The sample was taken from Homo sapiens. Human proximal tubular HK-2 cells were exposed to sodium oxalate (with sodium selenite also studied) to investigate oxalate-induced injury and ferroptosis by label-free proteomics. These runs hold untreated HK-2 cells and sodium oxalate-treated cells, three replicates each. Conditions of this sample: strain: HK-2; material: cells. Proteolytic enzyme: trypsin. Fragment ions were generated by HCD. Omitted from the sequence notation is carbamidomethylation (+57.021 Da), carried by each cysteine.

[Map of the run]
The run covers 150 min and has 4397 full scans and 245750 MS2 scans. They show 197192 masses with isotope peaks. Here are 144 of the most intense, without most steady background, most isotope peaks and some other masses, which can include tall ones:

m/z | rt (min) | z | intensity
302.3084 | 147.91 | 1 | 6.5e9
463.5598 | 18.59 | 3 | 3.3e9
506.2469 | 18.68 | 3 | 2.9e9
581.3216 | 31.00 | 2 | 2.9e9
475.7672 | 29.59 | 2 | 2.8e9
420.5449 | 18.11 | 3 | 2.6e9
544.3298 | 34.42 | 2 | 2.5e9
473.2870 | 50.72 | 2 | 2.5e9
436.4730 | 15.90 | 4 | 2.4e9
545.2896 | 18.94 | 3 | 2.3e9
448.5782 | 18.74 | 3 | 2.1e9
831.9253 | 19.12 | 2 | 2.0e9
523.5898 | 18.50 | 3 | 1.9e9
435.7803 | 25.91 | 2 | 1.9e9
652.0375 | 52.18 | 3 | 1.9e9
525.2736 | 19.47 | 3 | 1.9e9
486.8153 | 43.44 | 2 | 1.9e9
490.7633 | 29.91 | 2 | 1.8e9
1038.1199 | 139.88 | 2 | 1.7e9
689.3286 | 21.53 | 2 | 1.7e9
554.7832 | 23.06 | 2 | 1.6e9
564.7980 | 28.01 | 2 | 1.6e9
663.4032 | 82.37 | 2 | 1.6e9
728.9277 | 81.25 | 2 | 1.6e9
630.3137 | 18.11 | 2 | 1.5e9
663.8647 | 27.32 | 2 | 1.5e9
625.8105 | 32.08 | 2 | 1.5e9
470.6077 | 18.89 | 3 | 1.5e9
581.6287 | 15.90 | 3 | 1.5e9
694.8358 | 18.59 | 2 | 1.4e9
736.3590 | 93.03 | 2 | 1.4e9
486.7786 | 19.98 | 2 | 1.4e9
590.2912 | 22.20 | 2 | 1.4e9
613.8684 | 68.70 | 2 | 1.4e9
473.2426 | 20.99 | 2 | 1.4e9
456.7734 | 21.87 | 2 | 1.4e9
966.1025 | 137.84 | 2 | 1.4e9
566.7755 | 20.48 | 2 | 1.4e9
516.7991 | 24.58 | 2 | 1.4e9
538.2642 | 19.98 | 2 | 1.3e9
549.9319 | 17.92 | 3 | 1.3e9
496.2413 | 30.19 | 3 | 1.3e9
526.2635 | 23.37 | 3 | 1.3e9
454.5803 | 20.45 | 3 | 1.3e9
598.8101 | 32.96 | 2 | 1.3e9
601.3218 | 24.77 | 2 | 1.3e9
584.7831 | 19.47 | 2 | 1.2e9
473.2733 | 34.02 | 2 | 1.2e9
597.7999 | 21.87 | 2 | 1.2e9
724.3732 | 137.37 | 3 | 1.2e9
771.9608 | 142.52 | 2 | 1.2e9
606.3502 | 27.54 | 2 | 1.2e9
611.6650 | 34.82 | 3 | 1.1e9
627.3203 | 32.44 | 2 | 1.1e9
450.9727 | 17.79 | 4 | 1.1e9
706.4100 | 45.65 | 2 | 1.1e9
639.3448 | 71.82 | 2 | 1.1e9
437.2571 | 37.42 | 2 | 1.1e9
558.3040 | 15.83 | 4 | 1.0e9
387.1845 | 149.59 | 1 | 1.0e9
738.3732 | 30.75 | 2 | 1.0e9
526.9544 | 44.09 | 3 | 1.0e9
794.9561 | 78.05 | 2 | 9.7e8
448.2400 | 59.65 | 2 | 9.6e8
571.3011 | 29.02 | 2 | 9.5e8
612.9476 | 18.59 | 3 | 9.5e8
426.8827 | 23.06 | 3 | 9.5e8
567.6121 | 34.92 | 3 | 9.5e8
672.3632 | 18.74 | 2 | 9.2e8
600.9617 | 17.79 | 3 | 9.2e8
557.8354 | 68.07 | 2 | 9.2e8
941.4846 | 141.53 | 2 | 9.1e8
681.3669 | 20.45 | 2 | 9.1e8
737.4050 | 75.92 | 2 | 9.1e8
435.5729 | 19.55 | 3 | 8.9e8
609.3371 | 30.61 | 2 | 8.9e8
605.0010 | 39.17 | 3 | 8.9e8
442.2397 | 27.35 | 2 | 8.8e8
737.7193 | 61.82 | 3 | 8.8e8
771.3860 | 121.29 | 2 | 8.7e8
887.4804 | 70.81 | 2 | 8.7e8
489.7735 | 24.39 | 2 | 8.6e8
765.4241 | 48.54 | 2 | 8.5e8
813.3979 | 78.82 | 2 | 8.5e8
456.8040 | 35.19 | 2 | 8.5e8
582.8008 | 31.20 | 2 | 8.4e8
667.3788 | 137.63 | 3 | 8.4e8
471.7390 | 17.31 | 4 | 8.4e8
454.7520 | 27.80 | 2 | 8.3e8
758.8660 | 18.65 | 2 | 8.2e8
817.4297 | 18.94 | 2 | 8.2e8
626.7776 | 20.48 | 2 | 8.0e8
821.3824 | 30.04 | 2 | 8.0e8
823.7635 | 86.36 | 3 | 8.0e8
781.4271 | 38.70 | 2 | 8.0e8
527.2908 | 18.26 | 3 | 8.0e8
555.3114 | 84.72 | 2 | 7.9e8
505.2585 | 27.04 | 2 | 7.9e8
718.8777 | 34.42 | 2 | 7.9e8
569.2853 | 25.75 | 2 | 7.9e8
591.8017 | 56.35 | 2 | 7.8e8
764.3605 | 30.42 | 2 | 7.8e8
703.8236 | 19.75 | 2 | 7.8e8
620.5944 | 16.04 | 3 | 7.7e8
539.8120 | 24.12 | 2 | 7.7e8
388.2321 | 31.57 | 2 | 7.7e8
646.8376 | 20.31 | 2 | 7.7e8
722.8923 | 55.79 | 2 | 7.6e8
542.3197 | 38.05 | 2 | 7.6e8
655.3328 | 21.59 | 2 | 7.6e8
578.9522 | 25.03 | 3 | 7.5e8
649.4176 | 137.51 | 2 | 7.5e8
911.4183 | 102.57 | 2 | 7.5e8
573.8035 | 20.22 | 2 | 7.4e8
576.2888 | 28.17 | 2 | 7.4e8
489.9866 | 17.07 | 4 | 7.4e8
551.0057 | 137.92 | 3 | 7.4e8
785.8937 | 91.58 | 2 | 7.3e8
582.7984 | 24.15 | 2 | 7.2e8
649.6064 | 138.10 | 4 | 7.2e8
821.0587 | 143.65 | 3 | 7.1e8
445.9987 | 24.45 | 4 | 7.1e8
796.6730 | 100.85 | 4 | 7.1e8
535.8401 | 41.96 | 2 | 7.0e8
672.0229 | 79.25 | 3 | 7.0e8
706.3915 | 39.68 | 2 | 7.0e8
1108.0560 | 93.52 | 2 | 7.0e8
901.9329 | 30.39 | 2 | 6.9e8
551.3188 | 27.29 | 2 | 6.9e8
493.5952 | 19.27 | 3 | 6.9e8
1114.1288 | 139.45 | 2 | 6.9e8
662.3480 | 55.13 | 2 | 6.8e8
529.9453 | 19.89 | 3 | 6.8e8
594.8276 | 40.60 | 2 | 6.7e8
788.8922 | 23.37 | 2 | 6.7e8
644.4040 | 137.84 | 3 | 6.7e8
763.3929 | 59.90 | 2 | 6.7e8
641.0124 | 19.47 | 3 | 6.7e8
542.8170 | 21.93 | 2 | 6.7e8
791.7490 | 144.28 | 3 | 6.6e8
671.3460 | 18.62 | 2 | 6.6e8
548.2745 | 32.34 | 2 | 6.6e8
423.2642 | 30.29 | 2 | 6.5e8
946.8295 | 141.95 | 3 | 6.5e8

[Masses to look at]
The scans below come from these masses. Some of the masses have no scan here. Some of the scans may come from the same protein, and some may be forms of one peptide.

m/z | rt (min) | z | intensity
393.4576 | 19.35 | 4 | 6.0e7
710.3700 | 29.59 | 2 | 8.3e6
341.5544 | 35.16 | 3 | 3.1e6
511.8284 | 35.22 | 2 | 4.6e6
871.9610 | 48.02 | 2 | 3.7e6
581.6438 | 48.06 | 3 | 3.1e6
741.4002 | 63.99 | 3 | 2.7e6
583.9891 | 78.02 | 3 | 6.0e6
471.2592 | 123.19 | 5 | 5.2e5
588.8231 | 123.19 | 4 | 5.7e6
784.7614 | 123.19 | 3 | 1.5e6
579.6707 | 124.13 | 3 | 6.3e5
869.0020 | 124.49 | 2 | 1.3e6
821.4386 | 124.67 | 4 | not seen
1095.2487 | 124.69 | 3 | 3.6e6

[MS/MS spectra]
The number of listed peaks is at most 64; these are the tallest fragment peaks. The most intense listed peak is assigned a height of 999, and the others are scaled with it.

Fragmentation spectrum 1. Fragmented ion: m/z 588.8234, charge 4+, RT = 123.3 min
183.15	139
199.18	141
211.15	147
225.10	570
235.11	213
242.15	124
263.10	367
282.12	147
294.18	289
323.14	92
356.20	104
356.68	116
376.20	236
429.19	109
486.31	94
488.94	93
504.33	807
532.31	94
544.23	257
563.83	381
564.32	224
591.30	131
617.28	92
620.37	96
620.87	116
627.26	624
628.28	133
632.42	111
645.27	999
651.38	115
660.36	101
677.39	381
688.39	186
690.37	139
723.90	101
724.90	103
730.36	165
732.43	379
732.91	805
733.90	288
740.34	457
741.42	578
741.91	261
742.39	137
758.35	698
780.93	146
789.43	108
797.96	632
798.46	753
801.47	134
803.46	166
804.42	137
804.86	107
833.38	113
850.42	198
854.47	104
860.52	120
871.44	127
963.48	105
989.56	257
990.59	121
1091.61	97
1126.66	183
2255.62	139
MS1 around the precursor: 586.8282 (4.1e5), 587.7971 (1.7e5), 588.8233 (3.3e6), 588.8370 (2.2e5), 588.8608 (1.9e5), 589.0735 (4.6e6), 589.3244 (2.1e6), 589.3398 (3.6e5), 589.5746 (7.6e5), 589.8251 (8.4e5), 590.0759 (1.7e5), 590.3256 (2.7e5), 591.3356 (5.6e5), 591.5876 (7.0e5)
What each peak is: 294.18 (y2), 504.33 (y4), 632.42 (y5), 860.52 (y7), 989.56 (y8), 620.37 (y10++), 677.39 (y11++), 741.42 (y12++), 797.96 (y13++), 532.31 (y13+++), 225.10 (b2), 282.12 (b3), 429.19 (b4), 544.23 (b5), 645.27 (b6), 323.14 (b6++), 758.35 (b7), 871.44 (b8), 486.31 (y4-H2O), 732.43 (y12-H2O++), 732.91 (y12-NH3++), 789.43 (y13-NH3++), 627.26 (b6-H2O), 740.34 (b7-H2O), 730.36 (a7), 183.15 (int PL-CO), 211.15 (int PL), 235.11 (int FD-CO), 242.15 (int LQ), 263.10 (int FD), 620.87 (y10++ isotope), 798.46 (y13++ isotope)
Peptide: SHGFDTLLQNLHEDLKPLFK
Chance of being right: 99%

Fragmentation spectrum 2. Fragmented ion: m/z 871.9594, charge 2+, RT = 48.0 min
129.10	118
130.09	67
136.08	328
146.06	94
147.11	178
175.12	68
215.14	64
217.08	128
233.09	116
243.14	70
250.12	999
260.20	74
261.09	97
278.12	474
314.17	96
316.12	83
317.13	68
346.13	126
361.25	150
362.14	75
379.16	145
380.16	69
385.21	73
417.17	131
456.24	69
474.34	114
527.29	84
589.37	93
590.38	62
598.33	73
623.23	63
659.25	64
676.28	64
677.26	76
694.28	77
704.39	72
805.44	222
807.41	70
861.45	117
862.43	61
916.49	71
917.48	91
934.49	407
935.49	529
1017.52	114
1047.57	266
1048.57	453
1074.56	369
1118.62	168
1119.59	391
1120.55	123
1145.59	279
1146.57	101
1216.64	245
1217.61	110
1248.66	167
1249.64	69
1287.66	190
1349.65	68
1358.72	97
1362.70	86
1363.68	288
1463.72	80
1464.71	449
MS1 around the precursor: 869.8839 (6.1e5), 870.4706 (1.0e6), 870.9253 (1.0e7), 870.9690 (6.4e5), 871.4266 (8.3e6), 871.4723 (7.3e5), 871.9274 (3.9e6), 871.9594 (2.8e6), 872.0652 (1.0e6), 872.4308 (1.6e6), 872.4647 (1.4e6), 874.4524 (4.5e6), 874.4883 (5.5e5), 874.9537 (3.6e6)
What each peak is: 175.12 (y1), 861.45 (y7), 1017.52 (y9), 1074.56 (y10), 1145.59 (y11), 1216.64 (y12), 1287.66 (y13), 1358.72 (y14), 243.14 (b2), 314.17 (b3), 385.21 (b4), 456.24 (b5), 527.29 (b6), 598.33 (b7), 215.14 (a2)
Peptide: ELAAAAAAGGVSEEELVR
Chance of being right: 90%
Close rivals: LEAAAAAAGGVSEEELVR (5%)
The order of two neighbouring residues is in doubt.
Probably mixed in: NYTDEAIETDDLTIK (2+, m/z 870.93): 147.11 (y1), 260.20 (y2), 278.12 (b2), 361.25 (y3), 379.16 (b3), 474.34 (y4), 623.23 (b5), 704.39 (y6), 805.44 (y7), 934.49 (y8), 1047.57 (y9), 1463.72 (y13)

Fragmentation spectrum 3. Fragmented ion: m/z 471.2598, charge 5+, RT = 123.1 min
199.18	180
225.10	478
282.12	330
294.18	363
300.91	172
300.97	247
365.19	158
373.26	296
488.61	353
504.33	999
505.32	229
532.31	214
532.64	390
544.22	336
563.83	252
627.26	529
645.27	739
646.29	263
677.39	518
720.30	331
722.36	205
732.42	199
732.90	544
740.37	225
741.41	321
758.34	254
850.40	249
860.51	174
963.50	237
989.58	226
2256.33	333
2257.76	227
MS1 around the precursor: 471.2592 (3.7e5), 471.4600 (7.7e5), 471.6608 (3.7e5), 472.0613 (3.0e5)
The same neutral mass as scan 1, in a different charge state and at about the same time. Recurring here: that scan's b7, y2, y4, y7, y8, y11++, y12++ and y13+++.
What each peak is: 294.18 (y2), 504.33 (y4), 373.26 (y6++), 860.51 (y7), 989.58 (y8), 563.83 (y9++), 677.39 (y11++), 741.41 (y12++), 532.31 (y13+++), 225.10 (b2), 282.12 (b3), 544.22 (b5), 645.27 (b6), 758.34 (b7), 732.42 (y12-H2O++), 732.90 (y12-NH3++), 627.26 (b6-H2O), 532.64 (y13+++ isotope)
Peptide: SHGFDTLLQNLHEDLKPLFK
Chance of being right: 99%

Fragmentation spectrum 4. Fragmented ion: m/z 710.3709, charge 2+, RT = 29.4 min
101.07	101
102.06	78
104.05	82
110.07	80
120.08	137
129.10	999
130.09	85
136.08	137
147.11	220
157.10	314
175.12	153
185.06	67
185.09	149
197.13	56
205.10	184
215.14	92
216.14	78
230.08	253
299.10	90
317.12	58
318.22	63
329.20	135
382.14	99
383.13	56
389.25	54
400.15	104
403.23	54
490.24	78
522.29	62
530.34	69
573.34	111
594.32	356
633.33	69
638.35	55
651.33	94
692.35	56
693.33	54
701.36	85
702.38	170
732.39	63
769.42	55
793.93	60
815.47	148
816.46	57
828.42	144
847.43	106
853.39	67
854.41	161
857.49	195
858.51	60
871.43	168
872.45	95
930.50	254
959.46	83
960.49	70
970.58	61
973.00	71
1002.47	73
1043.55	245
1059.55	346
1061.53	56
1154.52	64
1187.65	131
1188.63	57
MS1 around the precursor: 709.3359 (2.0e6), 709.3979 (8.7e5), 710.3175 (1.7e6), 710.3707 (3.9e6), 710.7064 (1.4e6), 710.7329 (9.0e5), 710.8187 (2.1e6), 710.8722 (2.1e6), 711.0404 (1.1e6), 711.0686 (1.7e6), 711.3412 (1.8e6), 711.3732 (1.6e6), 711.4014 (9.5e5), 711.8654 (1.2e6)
What each peak is: 175.12 (y1), 403.23 (y3), 573.34 (y5), 702.38 (y6), 815.47 (y7), 930.50 (y8), 1059.55 (y9), 1187.65 (y10), 594.32 (y10++), 490.24 (b4), 651.33 (y11-NH3++), 205.10 (a2), 701.36 (prec-H2O++), 102.06 (immonium E), 104.05 (immonium M)
Peptide: TMKEDLEAVVER
Chance of being right: 99%

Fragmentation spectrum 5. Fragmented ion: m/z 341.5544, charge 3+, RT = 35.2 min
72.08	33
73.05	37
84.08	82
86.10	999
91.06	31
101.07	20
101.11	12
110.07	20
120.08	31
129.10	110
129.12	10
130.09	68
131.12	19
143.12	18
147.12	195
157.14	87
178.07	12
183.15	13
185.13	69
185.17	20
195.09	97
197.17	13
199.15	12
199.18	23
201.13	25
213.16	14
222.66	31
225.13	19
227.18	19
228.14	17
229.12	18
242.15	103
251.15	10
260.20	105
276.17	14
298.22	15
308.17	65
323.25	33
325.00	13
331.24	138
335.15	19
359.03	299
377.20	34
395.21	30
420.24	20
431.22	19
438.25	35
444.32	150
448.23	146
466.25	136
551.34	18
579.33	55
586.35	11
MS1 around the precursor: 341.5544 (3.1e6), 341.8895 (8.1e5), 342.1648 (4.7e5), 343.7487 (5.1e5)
What each peak is: 147.12 (y1), 260.20 (y2), 331.24 (y3), 444.32 (y4), 222.66 (y4++), 195.09 (b2), 308.17 (b3), 395.21 (b4), 466.25 (b5), 579.33 (b6), 129.10 (y1-H2O), 130.09 (y1-NH3), 377.20 (b4-H2O), 448.23 (b5-H2O), 438.25 (a5), 157.14 (int AI-CO), 185.13 (int AI), 199.18 (int IL-CO), 201.13 (int LS), 227.18 (int IL), 251.15 (int HL), 298.22 (int AIL), 84.08 (immonium K-NH3), 86.10 (immonium L/I), 101.11 (immonium K), 110.07 (immonium H)
Peptide: GHLSAILAIK
Chance of being right: 99%

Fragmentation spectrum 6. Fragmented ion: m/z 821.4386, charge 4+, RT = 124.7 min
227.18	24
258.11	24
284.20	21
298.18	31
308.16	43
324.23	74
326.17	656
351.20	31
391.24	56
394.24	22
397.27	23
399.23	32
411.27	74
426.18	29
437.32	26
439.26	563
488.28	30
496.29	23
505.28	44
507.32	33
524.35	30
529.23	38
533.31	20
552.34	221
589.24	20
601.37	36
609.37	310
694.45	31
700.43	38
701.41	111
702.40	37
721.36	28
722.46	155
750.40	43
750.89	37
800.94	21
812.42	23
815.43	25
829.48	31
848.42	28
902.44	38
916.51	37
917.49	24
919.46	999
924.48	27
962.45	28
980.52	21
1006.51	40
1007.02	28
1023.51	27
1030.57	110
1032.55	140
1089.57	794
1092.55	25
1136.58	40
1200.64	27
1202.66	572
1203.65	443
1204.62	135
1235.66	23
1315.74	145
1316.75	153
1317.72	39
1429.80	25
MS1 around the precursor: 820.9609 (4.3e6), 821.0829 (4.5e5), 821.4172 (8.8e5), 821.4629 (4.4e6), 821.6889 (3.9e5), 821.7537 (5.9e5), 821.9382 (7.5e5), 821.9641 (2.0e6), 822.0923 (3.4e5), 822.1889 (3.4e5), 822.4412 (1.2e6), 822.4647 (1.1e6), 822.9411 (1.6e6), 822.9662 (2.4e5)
What each peak is: 533.31 (y5), 701.41 (y7), 351.20 (y7++), 815.43 (y8), 1006.51 (y19++), 298.18 (b3), 924.48 (b10), 399.23 (y8-H2O++), 848.42 (y16-NH3++)
Peptide: TPVVTGTGPNFSLGELQGHLAYDLNPASTGLR
Chance of being right: 60%

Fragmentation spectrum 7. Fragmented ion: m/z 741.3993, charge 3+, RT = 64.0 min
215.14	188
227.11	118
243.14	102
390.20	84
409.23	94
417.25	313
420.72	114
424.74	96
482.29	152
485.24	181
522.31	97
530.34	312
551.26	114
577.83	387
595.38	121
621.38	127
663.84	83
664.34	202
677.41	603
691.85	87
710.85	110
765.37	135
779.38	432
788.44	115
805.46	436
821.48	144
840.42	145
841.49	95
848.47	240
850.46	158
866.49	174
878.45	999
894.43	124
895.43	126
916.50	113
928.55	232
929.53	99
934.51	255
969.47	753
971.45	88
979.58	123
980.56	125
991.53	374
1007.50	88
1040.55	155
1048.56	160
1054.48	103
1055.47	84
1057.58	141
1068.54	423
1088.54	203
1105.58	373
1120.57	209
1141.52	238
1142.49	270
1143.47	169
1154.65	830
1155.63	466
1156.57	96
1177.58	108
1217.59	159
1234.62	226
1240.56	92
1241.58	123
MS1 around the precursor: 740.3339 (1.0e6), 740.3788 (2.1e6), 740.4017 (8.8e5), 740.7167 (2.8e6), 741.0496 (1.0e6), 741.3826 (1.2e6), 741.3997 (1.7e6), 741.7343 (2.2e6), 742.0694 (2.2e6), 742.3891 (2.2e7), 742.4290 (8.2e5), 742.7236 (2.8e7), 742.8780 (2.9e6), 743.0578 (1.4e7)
What each peak is: 482.29 (y4), 595.38 (y5), 841.49 (y7), 928.55 (y8), 1057.58 (y9), 1154.65 (y10), 577.83 (y10++), 840.42 (b9), 420.72 (b9++), 969.47 (b10), 485.24 (b10++), 1068.54 (b11), 1040.55 (y9-NH3), 866.49 (y17-H2O++)
Peptide: MGQRPAAGAEVPESVFLHLGR
Chance of being right: 90%

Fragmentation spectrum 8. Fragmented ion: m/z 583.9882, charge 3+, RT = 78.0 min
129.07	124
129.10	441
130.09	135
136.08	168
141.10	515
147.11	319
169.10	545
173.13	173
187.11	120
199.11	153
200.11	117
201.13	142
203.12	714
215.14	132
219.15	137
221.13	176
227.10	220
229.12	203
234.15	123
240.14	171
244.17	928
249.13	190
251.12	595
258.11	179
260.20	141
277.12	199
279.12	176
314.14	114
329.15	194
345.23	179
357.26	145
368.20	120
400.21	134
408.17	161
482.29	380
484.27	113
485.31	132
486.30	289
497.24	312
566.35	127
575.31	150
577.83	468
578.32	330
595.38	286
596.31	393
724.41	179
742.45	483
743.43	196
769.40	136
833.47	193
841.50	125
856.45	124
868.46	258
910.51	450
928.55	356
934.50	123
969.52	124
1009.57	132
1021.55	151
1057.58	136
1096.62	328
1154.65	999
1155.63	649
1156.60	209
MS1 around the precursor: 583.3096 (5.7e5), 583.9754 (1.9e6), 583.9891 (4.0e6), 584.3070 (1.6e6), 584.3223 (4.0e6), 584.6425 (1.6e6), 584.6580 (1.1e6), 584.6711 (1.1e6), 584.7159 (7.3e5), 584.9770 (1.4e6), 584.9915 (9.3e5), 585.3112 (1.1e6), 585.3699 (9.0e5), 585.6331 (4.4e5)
Relative to scan 7, this peptide measures about 472.23 Da lighter. Shared peaks include scan 7's y4, y5, y7, y8, y9, y10 and y10++. Shifted by that mass: scan 7's b10 to 497.24 (b6 here), b11 to 596.31 (b7 here).
What each peak is: 345.23 (y3), 482.29 (y4), 595.38 (y5), 742.45 (y6), 841.50 (y7), 928.55 (y8), 1057.58 (y9), 1154.65 (y10), 577.83 (y10++), 169.10 (b2), 240.14 (b3), 368.20 (b5), 497.24 (b6), 596.31 (b7), 141.10 (a2), 578.32 (prec-NH3+++), 200.11 (int AAG), 314.14 (int PES)
Peptide: PAAGAEVPESVFLHLGR
Chance of being right: 99%

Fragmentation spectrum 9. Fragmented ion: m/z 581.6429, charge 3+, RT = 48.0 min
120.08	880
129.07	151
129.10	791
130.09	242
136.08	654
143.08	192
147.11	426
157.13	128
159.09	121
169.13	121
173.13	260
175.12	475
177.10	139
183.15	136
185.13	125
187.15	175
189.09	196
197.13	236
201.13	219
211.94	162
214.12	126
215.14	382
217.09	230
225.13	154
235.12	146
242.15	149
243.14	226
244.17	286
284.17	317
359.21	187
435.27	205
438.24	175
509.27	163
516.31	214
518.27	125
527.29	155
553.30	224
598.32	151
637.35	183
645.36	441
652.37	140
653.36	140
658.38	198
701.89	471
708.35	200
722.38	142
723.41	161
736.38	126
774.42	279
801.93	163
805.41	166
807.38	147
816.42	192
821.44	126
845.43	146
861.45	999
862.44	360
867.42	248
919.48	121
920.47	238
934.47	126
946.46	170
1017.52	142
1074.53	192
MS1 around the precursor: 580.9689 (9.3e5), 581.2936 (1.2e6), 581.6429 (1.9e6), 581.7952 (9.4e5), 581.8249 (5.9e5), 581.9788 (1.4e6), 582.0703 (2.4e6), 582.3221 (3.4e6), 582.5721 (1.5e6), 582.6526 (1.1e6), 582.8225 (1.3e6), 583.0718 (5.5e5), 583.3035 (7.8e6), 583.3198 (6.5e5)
Same neutral mass as scan 2, at another charge and at about the same time. Recurring here: that scan's b2, b6, b7, y1, y7 and y9.
What each peak is: 175.12 (y1), 516.31 (y4), 645.36 (y5), 774.42 (y6), 861.45 (y7), 1017.52 (y9), 1074.53 (y10), 243.14 (b2), 527.29 (b6), 598.32 (b7), 225.13 (b2-H2O), 438.24 (b5-H2O), 509.27 (b6-H2O), 215.14 (a2), 214.12 (int AAA)
Peptide: ELAAAAAAGGVSEEELVR
Chance of being right: 99%

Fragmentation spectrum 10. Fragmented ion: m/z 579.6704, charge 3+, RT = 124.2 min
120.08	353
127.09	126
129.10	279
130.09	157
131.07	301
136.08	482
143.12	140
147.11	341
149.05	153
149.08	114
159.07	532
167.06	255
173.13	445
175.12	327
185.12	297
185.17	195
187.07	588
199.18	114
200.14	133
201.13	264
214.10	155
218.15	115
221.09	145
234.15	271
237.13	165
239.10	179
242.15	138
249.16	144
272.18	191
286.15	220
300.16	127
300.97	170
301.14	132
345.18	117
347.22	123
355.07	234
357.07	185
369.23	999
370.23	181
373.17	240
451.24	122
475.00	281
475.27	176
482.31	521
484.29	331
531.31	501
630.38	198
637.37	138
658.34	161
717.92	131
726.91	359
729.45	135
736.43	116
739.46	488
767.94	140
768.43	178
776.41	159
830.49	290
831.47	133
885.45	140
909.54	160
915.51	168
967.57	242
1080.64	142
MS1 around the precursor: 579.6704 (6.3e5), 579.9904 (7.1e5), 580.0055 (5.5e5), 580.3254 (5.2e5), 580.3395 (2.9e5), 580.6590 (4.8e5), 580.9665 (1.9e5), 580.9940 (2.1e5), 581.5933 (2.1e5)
What each peak is: 175.12 (y1), 272.18 (y2), 369.23 (y3), 185.12 (y3++), 482.31 (y4), 739.46 (y7), 370.23 (y7++), 885.45 (b9), 185.17 (a2)
Peptide: LVGELQGMGLGSLLPPR
Chance of being right: 90%

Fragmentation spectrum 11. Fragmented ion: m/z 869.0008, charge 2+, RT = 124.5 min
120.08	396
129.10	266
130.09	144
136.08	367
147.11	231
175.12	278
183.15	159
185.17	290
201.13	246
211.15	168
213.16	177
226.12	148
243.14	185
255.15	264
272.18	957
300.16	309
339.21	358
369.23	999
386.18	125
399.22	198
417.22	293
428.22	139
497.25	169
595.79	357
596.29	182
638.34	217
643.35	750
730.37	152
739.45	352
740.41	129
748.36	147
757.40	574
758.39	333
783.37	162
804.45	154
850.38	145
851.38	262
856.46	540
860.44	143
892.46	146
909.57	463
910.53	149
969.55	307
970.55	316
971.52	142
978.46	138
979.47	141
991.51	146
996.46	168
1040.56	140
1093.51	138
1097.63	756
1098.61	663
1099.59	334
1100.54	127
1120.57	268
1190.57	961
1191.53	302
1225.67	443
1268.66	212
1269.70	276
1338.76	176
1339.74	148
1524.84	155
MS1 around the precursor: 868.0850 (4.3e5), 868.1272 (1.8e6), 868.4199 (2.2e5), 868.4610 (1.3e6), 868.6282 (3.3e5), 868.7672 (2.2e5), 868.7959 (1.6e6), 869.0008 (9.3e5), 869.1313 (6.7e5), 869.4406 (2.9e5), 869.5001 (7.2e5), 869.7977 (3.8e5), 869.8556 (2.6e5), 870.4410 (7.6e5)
Same neutral mass as scan 10, at another charge and at about the same time. Shared peaks include that scan's y1, y2, y3 and y7.
What each peak is: 175.12 (y1), 272.18 (y2), 369.23 (y3), 739.45 (y7), 909.57 (y9), 1097.63 (y11), 1225.67 (y12), 1338.76 (y13), 1524.84 (y15), 213.16 (b2), 399.22 (b4), 255.15 (y2-NH3), 185.17 (a2), 300.16 (int GEL), 428.22 (int GELQ)
Peptide: LVGELQGMGLGSLLPPR
Chance of being right: 99%
Probably mixed in: SSGTASSVAFTPLQGLEIVNPQAAEK (3+, m/z 868.13): 147.11 (y1), 643.35 (y6), 757.40 (y7), 856.46 (y8), 969.55 (y9)

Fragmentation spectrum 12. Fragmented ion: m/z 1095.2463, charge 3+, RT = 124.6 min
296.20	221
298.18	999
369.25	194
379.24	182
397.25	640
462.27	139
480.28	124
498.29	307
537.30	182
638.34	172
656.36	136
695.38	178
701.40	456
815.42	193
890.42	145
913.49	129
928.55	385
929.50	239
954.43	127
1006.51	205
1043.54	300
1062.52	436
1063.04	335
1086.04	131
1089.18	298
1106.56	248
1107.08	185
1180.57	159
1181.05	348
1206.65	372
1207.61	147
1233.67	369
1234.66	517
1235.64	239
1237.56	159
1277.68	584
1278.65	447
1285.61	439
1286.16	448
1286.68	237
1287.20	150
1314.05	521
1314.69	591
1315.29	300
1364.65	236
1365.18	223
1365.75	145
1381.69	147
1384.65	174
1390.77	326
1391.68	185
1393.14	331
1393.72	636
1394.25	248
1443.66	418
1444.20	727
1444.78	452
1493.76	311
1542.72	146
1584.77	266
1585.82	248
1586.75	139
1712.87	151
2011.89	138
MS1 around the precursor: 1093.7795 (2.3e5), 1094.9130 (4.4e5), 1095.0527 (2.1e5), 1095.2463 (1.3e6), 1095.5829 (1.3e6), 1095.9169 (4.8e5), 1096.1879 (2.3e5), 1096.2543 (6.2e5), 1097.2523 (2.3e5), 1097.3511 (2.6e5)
What each peak is: 701.40 (y7), 929.50 (y9), 1207.61 (y11), 1278.65 (y12), 1585.82 (y15), 1107.08 (y21++), 1286.16 (y24++), 1314.69 (y25++), 1365.18 (y26++), 1393.72 (y27++), 1444.20 (y28++), 1493.76 (y29++), 298.18 (b3), 397.25 (b4), 498.29 (b5), 656.36 (b7), 1234.66 (b24++), 379.24 (b4-H2O), 480.28 (b5-H2O), 537.30 (b6-H2O), 638.34 (b7-H2O), 695.38 (b8-H2O), 369.25 (a4), 296.20 (int PVV)
Peptide: TPVVTGTGPNFSLGELQGHLAYDLN[+0.9840]PASTGLR
Chance of being right: 85%

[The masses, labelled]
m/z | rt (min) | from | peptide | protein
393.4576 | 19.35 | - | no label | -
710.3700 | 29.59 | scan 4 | TMKEDLEAVVER | TNFAIP2
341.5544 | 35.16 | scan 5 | GHLSAILAIK | TNFAIP2
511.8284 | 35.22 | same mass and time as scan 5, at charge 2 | GHLSAILAIK | TNFAIP2
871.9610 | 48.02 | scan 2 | ELAAAAAAGGVSEEELVR | TNFAIP2
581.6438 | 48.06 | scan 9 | ELAAAAAAGGVSEEELVR | TNFAIP2
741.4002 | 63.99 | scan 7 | MGQRPAAGAEVPESVFLHLGR | TNFAIP2
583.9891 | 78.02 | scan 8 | PAAGAEVPESVFLHLGR | TNFAIP2
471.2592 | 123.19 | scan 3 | SHGFDTLLQNLHEDLKPLFK | TNFAIP2
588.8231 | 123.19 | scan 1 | SHGFDTLLQNLHEDLKPLFK | TNFAIP2
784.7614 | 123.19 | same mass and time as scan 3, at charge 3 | SHGFDTLLQNLHEDLKPLFK | TNFAIP2
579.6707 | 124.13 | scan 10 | LVGELQGMGLGSLLPPR | TNFAIP2
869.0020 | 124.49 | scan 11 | LVGELQGMGLGSLLPPR | TNFAIP2
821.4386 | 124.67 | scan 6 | TPVVTGTGPNFSLGELQGHLAYDLNPASTGLR (uncertain) | NFIC, if the peptide is right
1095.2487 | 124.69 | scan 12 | TPVVTGTGPNFSLGELQGHLAYDLN[+0.9840]PASTGLR | NFIC

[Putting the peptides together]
- Scans 1, 2, 3, 4, 5, 7, 8, 9, 10 and 11: 7 peptides of Tumor necrosis factor alpha-induced protein 2 (TNFAIP2, Q03169). These scans cover residues 103-120, 202-234, 295-311, 459-478 and 610-619 of its 654 residues.